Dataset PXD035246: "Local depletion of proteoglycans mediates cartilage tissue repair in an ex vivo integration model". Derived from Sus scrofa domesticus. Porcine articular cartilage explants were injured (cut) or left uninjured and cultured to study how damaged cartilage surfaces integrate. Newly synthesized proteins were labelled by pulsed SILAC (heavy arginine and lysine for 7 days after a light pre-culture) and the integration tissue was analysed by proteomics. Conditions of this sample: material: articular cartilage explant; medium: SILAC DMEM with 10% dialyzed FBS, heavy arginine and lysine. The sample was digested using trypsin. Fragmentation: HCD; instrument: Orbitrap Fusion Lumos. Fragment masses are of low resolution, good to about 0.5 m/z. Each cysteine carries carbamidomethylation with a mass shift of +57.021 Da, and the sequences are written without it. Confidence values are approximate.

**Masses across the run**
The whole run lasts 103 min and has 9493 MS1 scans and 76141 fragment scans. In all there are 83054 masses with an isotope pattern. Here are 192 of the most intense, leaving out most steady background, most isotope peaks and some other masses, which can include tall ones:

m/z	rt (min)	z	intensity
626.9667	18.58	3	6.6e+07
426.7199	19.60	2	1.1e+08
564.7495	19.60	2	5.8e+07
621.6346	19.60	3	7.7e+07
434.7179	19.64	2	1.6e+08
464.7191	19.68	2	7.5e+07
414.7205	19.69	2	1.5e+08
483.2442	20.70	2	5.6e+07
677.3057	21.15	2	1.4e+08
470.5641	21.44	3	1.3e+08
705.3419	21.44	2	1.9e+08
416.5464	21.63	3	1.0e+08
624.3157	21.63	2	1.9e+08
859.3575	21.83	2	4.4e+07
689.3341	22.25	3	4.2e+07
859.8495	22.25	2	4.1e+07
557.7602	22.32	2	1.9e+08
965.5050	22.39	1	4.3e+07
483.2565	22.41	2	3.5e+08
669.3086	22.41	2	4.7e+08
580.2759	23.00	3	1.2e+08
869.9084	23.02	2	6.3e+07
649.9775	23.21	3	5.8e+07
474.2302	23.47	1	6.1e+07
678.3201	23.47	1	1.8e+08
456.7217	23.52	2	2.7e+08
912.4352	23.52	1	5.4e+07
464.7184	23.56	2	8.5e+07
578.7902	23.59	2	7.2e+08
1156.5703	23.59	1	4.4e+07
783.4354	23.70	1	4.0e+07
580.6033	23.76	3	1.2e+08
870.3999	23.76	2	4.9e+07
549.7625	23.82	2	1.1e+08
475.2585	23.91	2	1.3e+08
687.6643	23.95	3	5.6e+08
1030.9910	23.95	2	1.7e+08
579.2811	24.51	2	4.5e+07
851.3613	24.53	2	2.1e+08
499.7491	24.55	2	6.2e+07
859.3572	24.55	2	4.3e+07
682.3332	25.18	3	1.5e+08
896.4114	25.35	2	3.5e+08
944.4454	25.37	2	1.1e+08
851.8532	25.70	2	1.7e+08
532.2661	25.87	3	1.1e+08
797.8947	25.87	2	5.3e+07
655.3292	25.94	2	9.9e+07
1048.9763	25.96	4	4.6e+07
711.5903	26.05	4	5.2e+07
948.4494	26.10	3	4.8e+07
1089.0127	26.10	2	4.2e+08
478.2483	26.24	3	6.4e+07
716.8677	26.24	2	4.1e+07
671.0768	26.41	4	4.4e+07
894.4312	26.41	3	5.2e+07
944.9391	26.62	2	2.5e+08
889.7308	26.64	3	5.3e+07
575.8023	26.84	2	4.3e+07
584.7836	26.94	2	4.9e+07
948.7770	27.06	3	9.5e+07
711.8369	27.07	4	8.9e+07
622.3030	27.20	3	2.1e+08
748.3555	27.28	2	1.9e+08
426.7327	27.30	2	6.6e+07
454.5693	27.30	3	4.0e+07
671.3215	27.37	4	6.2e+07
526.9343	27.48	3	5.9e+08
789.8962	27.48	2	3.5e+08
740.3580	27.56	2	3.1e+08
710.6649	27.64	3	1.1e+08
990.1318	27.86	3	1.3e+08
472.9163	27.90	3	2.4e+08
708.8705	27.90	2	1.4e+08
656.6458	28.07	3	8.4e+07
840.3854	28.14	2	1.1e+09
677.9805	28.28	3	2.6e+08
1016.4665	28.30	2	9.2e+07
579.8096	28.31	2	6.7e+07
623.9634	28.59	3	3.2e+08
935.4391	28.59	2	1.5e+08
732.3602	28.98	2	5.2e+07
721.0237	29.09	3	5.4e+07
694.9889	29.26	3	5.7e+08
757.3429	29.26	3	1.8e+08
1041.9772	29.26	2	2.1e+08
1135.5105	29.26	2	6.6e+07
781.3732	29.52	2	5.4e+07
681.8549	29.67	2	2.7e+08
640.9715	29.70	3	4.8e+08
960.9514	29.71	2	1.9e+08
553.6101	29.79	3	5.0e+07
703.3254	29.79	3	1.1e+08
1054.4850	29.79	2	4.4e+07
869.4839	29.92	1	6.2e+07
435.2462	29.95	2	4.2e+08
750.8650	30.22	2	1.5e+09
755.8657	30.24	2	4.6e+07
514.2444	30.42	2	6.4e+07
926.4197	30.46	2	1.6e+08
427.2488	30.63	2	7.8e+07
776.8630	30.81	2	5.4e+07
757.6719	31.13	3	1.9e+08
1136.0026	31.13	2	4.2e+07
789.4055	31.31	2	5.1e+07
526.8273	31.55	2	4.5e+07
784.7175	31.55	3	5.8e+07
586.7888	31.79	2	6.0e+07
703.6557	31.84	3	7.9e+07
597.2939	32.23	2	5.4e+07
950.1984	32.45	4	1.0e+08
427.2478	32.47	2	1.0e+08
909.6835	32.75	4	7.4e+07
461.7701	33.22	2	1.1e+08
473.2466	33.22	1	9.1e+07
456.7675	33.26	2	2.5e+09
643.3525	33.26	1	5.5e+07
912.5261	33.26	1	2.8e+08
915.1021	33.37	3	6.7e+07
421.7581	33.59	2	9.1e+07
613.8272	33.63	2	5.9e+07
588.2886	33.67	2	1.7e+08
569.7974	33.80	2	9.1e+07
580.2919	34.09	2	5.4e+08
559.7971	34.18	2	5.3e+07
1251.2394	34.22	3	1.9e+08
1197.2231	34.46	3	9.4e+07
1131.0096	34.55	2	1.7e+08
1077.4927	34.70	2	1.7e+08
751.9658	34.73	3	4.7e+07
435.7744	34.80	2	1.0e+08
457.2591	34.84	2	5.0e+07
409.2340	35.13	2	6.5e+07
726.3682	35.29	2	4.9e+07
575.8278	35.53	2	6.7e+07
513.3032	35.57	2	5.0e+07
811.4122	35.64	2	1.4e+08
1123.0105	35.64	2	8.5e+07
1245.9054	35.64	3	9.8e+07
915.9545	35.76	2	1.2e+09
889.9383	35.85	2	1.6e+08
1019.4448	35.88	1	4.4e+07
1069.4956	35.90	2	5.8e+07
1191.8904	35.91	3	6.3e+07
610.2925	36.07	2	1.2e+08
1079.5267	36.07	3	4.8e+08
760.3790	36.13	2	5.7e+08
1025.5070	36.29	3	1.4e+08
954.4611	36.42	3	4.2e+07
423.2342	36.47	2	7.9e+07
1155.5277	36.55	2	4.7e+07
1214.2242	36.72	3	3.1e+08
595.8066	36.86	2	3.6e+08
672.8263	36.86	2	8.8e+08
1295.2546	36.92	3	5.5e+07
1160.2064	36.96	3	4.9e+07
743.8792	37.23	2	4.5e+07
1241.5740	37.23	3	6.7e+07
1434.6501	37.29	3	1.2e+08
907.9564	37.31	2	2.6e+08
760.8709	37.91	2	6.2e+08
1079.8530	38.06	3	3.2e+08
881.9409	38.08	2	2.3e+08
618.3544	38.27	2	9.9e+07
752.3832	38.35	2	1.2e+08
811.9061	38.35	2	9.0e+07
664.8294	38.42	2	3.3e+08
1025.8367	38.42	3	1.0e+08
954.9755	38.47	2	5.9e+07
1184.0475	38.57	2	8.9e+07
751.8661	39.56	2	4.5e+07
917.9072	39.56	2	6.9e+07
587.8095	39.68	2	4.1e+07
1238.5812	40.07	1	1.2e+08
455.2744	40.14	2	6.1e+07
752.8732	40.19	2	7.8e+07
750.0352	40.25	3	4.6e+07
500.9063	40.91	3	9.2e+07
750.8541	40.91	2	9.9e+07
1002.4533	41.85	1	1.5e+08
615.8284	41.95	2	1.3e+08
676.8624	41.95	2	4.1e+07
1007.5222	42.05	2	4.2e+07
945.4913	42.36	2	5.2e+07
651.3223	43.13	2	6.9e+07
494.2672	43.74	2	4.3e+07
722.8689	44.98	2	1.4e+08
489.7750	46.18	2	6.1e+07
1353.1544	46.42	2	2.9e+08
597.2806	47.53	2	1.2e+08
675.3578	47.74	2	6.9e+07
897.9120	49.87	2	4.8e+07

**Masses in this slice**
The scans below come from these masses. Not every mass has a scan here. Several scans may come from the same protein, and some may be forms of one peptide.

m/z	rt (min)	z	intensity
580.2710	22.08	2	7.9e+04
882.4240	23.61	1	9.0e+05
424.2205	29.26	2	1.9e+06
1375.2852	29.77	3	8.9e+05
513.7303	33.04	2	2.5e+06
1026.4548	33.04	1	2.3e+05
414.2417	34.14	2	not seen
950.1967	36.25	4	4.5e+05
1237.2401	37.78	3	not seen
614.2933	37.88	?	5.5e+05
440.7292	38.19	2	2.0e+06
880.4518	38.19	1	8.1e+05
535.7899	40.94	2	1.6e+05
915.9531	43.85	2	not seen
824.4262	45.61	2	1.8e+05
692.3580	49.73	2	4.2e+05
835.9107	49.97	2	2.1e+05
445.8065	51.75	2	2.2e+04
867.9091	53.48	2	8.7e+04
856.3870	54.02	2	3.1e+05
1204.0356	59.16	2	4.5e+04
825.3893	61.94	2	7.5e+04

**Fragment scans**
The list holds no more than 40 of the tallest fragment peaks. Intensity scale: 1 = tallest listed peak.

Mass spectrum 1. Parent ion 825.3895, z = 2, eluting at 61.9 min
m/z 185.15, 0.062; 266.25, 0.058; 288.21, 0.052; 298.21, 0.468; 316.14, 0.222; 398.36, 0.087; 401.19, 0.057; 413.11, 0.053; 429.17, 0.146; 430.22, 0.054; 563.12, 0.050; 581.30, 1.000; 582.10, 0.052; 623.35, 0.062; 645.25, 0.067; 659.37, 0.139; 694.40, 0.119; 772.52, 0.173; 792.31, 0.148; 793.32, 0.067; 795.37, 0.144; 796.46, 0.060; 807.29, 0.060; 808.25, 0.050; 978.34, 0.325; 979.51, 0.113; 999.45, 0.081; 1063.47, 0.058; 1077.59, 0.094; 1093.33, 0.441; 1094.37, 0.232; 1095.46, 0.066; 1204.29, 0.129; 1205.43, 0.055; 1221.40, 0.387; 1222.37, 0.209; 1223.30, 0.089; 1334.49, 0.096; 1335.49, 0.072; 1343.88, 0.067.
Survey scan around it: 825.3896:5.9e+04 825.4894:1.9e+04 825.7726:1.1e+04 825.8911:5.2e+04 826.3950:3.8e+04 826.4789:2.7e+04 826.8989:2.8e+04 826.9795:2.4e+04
Fragment matches:
y(1) +R(+10.01): 185.15
y(2) +L: 298.21
y(3) +D: 413.11
y(5) +TM: 645.25
y(6) +F: 792.31
y(8) +GE: 978.34
y(9) +D: 1093.33
y(10) +Q: 1221.40
b(3) +DSL: 316.14
b(4) +L: 429.17
y(10)-NH3: 1204.29
a(3): 288.21
a(4): 401.19
y(11) or b(12)-H2O: 1334.49
b(4) isotope: 430.22
y(6) isotope: 793.32
y(8) isotope: 979.51
y(9) isotope: 1094.37
y(10)-NH3 isotope: 1205.43
y(10) isotope: 1222.37
First choice: DSLLQDGEFTMDLR(+10.01)
Assignment confidence: high
Source protein: Profilin (PFN1, F1RFY1)

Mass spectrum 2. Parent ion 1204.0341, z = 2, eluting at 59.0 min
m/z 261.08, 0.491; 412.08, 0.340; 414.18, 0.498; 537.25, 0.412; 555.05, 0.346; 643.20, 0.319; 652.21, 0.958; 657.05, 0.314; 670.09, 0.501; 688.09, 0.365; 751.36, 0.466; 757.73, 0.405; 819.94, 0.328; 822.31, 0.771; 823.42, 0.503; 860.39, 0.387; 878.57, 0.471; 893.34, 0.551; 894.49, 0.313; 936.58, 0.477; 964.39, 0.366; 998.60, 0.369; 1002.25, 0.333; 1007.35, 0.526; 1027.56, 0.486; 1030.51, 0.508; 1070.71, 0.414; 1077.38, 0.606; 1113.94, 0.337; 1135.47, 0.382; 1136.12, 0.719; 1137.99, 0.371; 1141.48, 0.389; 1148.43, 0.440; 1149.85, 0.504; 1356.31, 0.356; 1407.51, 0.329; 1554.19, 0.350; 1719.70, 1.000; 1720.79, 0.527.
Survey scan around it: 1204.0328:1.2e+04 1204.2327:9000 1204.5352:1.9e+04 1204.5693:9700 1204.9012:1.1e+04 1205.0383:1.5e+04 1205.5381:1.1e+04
Fragment matches:
y(2) +NK: 261.08
y(4) +YI: 537.25
y(5) +D: 652.21
y(6) +V: 751.36
y(7) +A: 822.31
y(8) +A: 893.34
y(10) +AL: 1077.38
y(11) +A: 1148.43
y(16): 1719.70
y(16) 2+: 860.39
b(6): 688.09
b(5)-H2O: 555.05
b(6)-H2O: 670.09
y(7) isotope: 823.42
y(8) isotope: 894.49
y(16) isotope: 1720.79
First choice: EPACDDPDTEQ(+0.98)AALAAVDYINK
Assignment confidence: medium
Source protein: Alpha-2-HS-glycoprotein (AHSG, P12763, Bos taurus), a common contaminant, if the peptide is right

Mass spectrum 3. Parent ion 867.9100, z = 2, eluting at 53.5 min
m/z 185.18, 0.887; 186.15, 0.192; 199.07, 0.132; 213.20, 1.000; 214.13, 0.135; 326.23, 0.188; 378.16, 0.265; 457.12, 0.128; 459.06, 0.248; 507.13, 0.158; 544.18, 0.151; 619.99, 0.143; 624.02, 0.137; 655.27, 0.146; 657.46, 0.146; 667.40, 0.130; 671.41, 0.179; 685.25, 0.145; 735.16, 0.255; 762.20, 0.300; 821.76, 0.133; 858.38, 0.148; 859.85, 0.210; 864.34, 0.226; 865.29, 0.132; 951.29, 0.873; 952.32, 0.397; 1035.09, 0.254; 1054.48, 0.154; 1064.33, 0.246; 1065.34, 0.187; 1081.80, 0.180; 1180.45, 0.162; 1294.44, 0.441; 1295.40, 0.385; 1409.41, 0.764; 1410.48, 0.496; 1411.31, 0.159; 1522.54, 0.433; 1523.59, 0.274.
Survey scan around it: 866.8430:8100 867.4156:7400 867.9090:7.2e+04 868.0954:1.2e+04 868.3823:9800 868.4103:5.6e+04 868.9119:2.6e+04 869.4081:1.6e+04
Fragment matches:
y(3) +CAK: 378.16
y(4) +E: 507.13
y(5) +I: 619.99
y(6) +D: 735.16
y(7) +Q(+0.98): 864.34
y(8) +S: 951.29
y(9) +L: 1064.33
y(11) +DD: 1294.44
y(12) +D: 1409.41
y(13) +L: 1522.54
y(13) 2+: 762.20
b(2) +VL: 213.20
b(3) +L: 326.23
b(6) +DDD: 671.41
a(2): 185.18
y(7) isotope: 865.29
y(8) isotope: 952.32
y(9) isotope: 1065.34
y(11) isotope: 1295.40
y(12) isotope: 1410.48
y(13) isotope: 1523.59
First choice: VLLDDDLSQ(+0.98)DIECAK
Assignment confidence: high
Source protein: Lysozyme C-2 (P12068)

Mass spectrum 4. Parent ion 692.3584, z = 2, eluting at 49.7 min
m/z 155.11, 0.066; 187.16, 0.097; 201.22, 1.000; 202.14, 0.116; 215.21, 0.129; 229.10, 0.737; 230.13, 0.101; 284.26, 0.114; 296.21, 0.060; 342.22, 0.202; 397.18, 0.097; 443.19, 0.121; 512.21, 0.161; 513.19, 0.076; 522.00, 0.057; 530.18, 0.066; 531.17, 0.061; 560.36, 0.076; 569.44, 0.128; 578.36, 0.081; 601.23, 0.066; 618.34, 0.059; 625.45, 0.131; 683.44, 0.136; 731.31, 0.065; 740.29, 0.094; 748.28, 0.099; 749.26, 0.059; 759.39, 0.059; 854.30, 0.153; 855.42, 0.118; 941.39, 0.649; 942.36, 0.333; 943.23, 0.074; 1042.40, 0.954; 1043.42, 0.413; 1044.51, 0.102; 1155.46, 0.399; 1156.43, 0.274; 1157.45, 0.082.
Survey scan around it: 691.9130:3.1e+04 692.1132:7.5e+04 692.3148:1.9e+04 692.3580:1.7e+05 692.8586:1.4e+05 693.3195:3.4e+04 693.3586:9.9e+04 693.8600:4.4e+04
Fragment matches:
y(1) +K(+8.01): 155.11
y(2) +E: 284.26
y(3) +I: 397.18
y(5) +ID: 625.45
y(6) +D: 740.29
y(7) +N: 854.30
y(8) +S: 941.39
y(9) +T: 1042.40
y(9) 2+: 522.00
y(10) +L: 1155.46
y(10) 2+: 578.36
b(2) +DI: 229.10
b(3) +L: 342.22
b(4) +T: 443.19
b(5) +S: 530.18
b(7) +ND: 759.39
y(10)-H2O 2+: 569.44
a(2): 201.22
a(7): 731.31
y(4) or b(5)-H2O: 512.21
parent-H2O 2+: 683.44
y(8) isotope: 942.36
y(9) isotope: 1043.42
y(10) isotope: 1156.43
First choice: DILTSNDIDIEK(+8.01)
Assignment confidence: high
Source protein: Apolipoprotein D (APOD, A0A8D1GD54)

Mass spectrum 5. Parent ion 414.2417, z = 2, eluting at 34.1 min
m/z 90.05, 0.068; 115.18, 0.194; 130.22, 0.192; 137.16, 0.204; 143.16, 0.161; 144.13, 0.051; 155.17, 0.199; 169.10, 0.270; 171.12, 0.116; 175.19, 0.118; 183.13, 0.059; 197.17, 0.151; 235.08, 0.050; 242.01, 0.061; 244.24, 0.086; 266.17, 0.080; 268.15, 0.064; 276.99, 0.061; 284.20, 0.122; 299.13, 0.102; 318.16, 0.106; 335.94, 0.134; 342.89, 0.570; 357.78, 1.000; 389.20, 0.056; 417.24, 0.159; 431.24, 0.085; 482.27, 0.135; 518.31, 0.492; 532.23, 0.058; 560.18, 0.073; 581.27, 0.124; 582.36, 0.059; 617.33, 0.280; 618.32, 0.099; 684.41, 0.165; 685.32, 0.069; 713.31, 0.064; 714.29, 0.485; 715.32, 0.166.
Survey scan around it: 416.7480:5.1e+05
Fragment matches:
y(1) +K(+8.01): 155.17
y(2) +E: 284.20
y(3) +F: 431.24
y(4) +S: 518.31
y(5) +V: 617.33
y(6) +P: 714.29
y(6) 2+: 357.78
y(1)-H2O: 137.16
y(2)-H2O: 266.17
a(2): 183.13
y(5) isotope: 618.32
y(6) isotope: 715.32
First choice: IPVSFEK(+8.01)
Assignment confidence: high
Source protein: Apolipoprotein D (APOD, A0A8D1GD54)

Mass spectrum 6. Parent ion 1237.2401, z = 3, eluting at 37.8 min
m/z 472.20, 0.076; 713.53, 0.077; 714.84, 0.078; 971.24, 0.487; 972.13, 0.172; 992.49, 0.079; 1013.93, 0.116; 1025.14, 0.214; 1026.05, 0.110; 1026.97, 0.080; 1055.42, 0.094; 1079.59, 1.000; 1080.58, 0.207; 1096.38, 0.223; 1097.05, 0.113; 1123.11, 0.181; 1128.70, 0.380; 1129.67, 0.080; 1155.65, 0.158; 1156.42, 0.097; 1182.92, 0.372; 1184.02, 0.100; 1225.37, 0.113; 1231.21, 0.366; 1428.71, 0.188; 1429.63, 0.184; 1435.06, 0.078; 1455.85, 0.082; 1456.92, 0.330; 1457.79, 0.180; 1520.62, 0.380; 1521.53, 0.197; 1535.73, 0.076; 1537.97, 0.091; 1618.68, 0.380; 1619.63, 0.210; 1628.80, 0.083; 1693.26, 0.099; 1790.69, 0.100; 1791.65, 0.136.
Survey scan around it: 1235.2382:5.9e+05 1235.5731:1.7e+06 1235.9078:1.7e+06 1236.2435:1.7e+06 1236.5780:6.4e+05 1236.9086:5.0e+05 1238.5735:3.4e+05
Fragment matches:
y(4): 472.20
b(14): 1535.73
First choice: RECISIHVGQAGVQIGNACWELYCLEHGIQPD
Assignment confidence: very low
Source protein: Tubulin alpha-1B chain (TUBA1B, Q2XVP4) (or a close relative), if the peptide is right

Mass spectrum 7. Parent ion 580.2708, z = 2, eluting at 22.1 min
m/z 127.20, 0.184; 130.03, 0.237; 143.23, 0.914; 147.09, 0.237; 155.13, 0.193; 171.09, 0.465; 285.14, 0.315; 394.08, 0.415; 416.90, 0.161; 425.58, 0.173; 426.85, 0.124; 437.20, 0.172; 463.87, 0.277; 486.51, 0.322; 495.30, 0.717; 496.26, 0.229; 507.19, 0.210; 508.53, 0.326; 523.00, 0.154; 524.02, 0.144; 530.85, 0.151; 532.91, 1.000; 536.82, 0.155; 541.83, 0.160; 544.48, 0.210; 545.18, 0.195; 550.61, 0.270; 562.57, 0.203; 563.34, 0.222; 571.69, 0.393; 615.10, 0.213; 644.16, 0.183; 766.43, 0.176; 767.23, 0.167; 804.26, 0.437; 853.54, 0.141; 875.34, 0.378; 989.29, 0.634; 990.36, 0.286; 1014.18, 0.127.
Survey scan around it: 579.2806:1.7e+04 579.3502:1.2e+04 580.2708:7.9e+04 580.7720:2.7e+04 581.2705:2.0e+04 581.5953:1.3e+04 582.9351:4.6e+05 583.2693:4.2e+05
Fragment matches:
y(1) +K: 147.09
y(3) +SC: 394.08
y(4) +I: 507.19
y(5) +H: 644.16
y(6) +C: 804.26
y(7) +A: 875.34
y(8) +N: 989.29
y(8) 2+: 495.30
y(9) 2+ +V: 545.18
b(2) +AV: 171.09
b(3) +N: 285.14
b(7): 766.43
y(1)-NH3: 130.03
parent-H2O 2+: 571.69
y(8) isotope: 990.36
First choice: AVNACHISCK
Assignment confidence: high
Source protein: Lysozyme C-2 (P12068)

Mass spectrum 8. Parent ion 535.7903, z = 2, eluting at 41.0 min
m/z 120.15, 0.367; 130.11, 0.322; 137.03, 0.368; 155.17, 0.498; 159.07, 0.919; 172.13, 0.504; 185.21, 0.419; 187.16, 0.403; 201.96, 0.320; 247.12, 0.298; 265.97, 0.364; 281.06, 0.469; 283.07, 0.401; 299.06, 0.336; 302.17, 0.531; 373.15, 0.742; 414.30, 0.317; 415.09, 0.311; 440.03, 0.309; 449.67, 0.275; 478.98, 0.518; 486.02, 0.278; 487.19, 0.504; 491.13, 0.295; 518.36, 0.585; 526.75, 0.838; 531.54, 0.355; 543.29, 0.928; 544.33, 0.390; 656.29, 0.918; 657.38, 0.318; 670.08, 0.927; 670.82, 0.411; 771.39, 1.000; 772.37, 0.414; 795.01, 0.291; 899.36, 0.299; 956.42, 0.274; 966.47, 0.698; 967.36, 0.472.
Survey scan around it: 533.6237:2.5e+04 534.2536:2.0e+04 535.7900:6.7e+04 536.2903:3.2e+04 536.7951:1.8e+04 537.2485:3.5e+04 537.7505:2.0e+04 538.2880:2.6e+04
Fragment matches:
y(1) +K(+8.01): 155.17
y(2) +F: 302.17
y(3) +A: 373.15
y(5) +GI: 543.29
y(6) +L: 656.29
y(7) +D: 771.39
y(9) +GQ: 956.42
y(9) 2+: 478.98
b(2) +NG: 172.13
y(1)-H2O: 137.03
b(3)-NH3: 283.07
b(9)-NH3 or y(8): 899.36
parent-H2O 2+: 526.75
Imm-F: 120.15
y(5) isotope: 544.33
y(6) isotope: 657.38
y(7) isotope: 772.37
First choice: NGQDLGIAFK(+8.01)
Assignment confidence: high
Source protein: Heterogeneous nuclear ribonucleoprotein U (A0A4X1T3W7)

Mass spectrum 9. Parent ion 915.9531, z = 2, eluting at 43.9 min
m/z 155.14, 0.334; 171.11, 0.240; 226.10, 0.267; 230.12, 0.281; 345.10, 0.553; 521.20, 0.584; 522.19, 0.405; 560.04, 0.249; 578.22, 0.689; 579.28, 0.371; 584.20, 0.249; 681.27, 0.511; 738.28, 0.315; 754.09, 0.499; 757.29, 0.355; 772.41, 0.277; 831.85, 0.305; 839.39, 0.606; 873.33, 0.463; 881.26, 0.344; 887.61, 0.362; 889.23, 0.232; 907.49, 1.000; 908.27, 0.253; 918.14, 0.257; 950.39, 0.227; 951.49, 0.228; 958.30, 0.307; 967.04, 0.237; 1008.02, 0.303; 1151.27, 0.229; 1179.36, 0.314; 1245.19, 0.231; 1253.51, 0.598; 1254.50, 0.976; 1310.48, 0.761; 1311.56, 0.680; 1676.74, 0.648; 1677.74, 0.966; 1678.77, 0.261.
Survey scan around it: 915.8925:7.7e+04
Fragment matches: none made
First choice: unidentified

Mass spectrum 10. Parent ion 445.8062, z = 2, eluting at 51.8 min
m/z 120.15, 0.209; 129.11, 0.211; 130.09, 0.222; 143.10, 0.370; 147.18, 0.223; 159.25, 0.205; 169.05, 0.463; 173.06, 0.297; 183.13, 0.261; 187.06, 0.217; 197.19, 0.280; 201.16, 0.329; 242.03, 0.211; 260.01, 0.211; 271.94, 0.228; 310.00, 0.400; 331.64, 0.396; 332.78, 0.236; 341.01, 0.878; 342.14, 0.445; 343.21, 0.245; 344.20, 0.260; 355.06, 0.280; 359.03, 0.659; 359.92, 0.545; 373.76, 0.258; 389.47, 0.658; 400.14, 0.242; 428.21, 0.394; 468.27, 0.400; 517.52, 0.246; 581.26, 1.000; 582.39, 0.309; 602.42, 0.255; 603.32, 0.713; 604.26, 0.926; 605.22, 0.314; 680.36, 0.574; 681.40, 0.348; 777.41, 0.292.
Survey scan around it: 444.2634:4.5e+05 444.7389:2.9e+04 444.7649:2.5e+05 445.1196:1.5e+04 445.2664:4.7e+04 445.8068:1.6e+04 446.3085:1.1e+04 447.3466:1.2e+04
Fragment matches:
y(2) +GR(+10.01): 242.03
y(3) +L: 355.06
y(4) +L: 468.27
y(5) +L: 581.26
y(6) +V: 680.36
y(6) 2+: 341.01
y(7) +P: 777.41
y(7) 2+: 389.47
b(3) +LPV: 310.00
a(2): 183.13
y(5) isotope: 582.39
First choice: LPVLLLGR(+10.01)
Assignment confidence: high
Source protein: Serine protease HTRA1 (A0A480RHM1)

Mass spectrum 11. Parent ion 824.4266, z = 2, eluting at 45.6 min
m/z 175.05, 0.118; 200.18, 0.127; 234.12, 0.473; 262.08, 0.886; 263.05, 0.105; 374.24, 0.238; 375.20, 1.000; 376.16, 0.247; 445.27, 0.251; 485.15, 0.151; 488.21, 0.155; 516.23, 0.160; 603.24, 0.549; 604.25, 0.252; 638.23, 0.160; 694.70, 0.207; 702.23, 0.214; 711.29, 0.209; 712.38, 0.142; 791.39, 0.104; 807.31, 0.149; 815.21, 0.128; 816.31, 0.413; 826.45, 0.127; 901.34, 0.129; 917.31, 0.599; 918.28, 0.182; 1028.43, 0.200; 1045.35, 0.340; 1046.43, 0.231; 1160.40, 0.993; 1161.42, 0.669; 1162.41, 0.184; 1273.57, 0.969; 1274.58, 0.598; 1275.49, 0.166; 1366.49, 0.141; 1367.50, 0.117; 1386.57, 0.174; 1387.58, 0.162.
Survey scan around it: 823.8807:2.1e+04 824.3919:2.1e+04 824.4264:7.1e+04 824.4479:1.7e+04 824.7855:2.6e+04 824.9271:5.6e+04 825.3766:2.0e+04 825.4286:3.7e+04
Fragment matches:
y(1) +R: 175.05
y(3) +AQ: 374.24
y(4) +A: 445.27
y(5) +A: 516.23
y(7) +VS: 702.23
y(8) +N: 816.31
y(9) +T: 917.31
y(10) +Q: 1045.35
y(11) +D: 1160.40
y(12) +L: 1273.57
y(13) +I: 1386.57
b(2) +NF: 262.08
b(3) +I: 375.20
b(4) +L: 488.21
a(2): 234.12
y(6) or b(5): 603.24
b(9)-NH3 or y(10)-NH3: 1028.43
b(3) isotope: 376.16
y(9) isotope: 918.28
y(10) isotope: 1046.43
y(11) isotope: 1161.42
y(13) isotope: 1387.58
First choice: NFILDQTNVSAAAQR
Assignment confidence: high
Source protein: Heterogeneous nuclear ribonucleoprotein U (A0A4X1T3W7)

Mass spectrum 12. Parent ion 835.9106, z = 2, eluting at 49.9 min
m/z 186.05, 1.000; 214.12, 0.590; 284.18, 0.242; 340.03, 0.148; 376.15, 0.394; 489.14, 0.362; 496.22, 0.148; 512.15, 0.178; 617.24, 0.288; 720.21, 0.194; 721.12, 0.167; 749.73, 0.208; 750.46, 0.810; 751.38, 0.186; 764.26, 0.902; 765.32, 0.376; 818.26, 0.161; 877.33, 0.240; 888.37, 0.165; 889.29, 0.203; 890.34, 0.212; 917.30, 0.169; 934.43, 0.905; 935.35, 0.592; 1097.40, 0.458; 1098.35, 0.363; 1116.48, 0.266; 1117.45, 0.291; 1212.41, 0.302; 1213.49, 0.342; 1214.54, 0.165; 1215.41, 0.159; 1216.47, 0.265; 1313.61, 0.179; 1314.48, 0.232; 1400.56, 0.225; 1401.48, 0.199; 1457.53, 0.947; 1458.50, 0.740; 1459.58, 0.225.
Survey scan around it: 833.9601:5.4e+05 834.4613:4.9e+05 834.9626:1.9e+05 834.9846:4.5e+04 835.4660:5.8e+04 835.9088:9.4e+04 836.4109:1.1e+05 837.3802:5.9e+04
Fragment matches:
y(3) +NSR: 376.15
y(4) +I: 489.14
y(5) +Q: 617.24
y(6) +F: 764.26
y(7) +I: 877.33
y(8) +G: 934.43
y(9) +Y: 1097.40
y(10) +D: 1212.41
y(11) +T: 1313.61
y(12) +S: 1400.56
y(13) +G: 1457.53
b(2) +NV: 214.12
y(8)-NH3: 917.30
b(4)-H2O: 340.03
b(7)-NH3: 720.21
b(9)-H2O: 889.29
b(9)-NH3: 890.34
a(2): 186.05
y(6) isotope: 765.32
y(8) isotope: 935.35
y(9) isotope: 1098.35
y(12) isotope: 1401.48
y(13) isotope: 1458.50
First choice: NVGSTDYGIFQINSR
Assignment confidence: high
Source protein: Lysozyme C-2 (P12068)

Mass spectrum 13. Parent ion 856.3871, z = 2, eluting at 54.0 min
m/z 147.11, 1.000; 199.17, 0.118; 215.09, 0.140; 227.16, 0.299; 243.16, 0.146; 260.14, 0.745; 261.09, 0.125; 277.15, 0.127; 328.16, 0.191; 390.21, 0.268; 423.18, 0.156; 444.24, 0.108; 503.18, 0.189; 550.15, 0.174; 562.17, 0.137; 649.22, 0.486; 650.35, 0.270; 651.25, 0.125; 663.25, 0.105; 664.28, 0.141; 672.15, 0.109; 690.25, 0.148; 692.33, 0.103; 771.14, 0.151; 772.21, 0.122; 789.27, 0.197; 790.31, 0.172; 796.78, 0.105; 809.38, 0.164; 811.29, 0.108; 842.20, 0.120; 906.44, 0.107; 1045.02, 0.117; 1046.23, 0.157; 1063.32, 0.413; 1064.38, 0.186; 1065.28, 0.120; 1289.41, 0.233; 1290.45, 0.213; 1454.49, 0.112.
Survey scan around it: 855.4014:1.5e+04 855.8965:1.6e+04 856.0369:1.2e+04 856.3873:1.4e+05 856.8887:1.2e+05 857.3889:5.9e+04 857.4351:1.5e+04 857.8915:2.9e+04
Fragment matches:
y(1) +Q: 147.11
y(2) +L: 260.14
y(3) +Y: 423.18
y(5) +PE: 649.22
y(6) +C: 809.38
b(5): 562.17
b(6) +Q: 690.25
b(7) +V: 789.27
b(9) +NC: 1063.32
b(11) +PE: 1289.41
y(2)-NH3: 243.16
b(2)-H2O: 215.09
b(3)-H2O: 328.16
b(6)-H2O: 672.15
y(5) isotope: 650.35
b(9) isotope: 1064.38
b(11) isotope: 1290.45
First choice: MTITDQVNCPEYLQ
Assignment confidence: high
Source protein: Apolipoprotein D (APOD, A0A8D1GD54)

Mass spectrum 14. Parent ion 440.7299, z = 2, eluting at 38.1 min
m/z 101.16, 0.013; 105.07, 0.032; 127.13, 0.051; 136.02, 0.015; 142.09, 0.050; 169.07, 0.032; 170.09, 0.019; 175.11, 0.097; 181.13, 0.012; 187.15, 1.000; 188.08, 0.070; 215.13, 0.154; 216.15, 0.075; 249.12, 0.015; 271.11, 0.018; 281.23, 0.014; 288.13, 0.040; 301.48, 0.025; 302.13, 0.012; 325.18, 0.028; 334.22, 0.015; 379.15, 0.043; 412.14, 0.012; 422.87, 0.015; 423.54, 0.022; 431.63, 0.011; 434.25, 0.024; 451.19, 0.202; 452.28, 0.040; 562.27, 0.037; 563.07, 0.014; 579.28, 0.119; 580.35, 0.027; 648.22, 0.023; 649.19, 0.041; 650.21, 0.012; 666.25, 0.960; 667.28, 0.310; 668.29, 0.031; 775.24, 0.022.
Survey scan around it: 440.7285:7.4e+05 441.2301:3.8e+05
Fragment matches:
y(1) +R: 175.11
y(2) +I: 288.13
y(3) +Y: 451.19
y(4) +Q: 579.28
y(5) +S: 666.25
b(2) +DV: 215.13
b(3) +S: 302.13
y(3)-NH3: 434.25
y(4)-NH3: 562.27
y(5)-H2O: 648.22
y(5)-NH3: 649.19
b(4)-H2O: 412.14
a(2): 187.15
Imm-Y: 136.02
y(3) isotope: 452.28
y(4)-NH3 isotope: 563.07
y(4) isotope: 580.35
y(5)-NH3 isotope: 650.21
y(5) isotope: 667.28
First choice: DVSQYIR
Assignment confidence: high
Source protein: Lysozyme C-2 (P12068)

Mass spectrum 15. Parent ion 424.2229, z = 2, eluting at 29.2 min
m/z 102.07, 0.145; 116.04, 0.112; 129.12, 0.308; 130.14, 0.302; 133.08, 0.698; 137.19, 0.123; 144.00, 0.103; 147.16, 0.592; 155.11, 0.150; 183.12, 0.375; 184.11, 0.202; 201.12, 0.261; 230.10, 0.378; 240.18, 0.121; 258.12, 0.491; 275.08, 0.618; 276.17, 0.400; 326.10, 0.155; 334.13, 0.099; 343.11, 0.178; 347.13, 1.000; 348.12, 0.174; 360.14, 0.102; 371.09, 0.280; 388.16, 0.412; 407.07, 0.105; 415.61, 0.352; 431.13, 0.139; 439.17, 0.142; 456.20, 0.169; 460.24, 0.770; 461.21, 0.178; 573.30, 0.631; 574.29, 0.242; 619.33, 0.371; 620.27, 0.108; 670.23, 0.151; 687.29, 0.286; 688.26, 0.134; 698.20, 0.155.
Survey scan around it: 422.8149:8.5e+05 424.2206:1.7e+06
Fragment matches:
y(1) +K: 147.16
y(2) +E: 276.17
y(3) +A: 347.13
y(4) +L: 460.24
y(5) +L: 573.30
y(6) +N: 687.29
b(2) +CN: 275.08
b(3) +L: 388.16
y(1)-H2O: 129.12
b(3)-NH3: 371.09
a(1): 133.08
a(3): 360.14
b(2)-NH3 or y(2)-H2O: 258.12
y(4) isotope: 461.21
y(5) isotope: 574.29
y(6) isotope: 688.26
First choice: CNLLAEK
Assignment confidence: fairly high
Source protein: Alpha-2-HS-glycoprotein (AHSG, P12763, Bos taurus), a common contaminant

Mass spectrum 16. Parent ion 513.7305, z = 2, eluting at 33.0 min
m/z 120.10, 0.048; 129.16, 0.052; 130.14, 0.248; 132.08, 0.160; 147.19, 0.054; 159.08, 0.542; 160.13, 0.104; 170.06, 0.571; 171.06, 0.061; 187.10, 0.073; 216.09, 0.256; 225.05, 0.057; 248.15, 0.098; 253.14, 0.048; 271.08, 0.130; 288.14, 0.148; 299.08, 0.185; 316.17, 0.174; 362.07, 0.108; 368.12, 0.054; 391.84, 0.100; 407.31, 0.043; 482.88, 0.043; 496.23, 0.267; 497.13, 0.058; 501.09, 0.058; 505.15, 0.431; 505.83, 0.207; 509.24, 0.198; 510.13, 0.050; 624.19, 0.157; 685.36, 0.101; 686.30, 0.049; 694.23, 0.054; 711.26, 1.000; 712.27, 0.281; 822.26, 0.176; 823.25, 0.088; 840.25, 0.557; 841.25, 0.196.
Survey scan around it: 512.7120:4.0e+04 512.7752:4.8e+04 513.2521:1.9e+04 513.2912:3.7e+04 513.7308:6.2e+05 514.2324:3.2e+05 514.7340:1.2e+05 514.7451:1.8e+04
Fragment matches:
y(1) +K: 147.19
y(2) +T: 248.15
y(3) +N: 362.07
y(4) +F: 509.24
y(5) +D: 624.19
y(6) +S: 711.26
y(7) +E: 840.25
b(2) +WE: 316.17
y(1)-H2O: 129.16
y(6)-NH3: 694.23
y(7)-H2O: 822.26
b(2)-NH3: 299.08
b(4)-NH3: 501.09
a(2): 288.14
parent-H2O 2+: 505.15
Imm-F: 120.10
y(4) isotope: 510.13
y(6) isotope: 712.27
y(7) isotope: 841.25
First choice: WESDFNTK
Assignment confidence: high
Source protein: Lysozyme C-2 (P12068)

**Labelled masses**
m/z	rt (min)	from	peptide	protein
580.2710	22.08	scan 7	AVNACHISCK	Lysozyme C-2 (P12068)
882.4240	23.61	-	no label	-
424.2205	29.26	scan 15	CNLLAEK	AHSG of Bos taurus, a contaminant
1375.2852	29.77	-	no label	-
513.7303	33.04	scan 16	WESDFNTK	Lysozyme C-2 (P12068)
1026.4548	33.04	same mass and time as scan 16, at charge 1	WESDFNTK	Lysozyme C-2 (P12068)
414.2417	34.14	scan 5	IPVSFEK(+8.01)	APOD
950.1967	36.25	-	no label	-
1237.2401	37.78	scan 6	RECISIHVGQAGVQIGNACWELYCLEHGIQPD (only a guess)	TUBA1B (or a close relative), if the peptide is right
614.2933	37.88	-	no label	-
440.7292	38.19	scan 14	DVSQYIR	Lysozyme C-2 (P12068)
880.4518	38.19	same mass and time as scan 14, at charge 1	DVSQYIR	Lysozyme C-2 (P12068)
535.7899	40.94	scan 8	NGQDLGIAFK(+8.01)	Heterogeneous nuclear ribonucleoprotein U (A0A4X1T3W7)
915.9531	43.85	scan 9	no label	-
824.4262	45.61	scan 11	NFILDQTNVSAAAQR	Heterogeneous nuclear ribonucleoprotein U (A0A4X1T3W7)
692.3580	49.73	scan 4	DILTSNDIDIEK(+8.01)	APOD
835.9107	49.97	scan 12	NVGSTDYGIFQINSR	Lysozyme C-2 (P12068)
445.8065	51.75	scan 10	LPVLLLGR(+10.01)	Serine protease HTRA1 (A0A480RHM1)
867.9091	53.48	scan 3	VLLDDDLSQ(+0.98)DIECAK	Lysozyme C-2 (P12068)
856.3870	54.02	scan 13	MTITDQVNCPEYLQ	APOD
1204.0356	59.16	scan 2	EPACDDPDTEQ(+0.98)AALAAVDYINK (uncertain)	AHSG of Bos taurus, a contaminant, if the peptide is right
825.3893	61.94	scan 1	DSLLQDGEFTMDLR(+10.01)	PFN1

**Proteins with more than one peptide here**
- Scans 3, 7, 12, 14 and 16: 5 peptides of Lysozyme C-2 (P12068). These scans cover residues 52-59, 64-78, 89-113 and 136-142 of its 146 residues.
- Scans 4, 5 and 13: 3 peptides of Apolipoprotein D (APOD, A0A8D1GD54). These scans cover residues 90-96 and 203-228 of its 228 residues.
- Scans 8 and 11: 2 peptides of Heterogeneous nuclear ribonucleoprotein U (A0A4X1T3W7). These scans cover residues 424-433 and 576-590 of its 825 residues.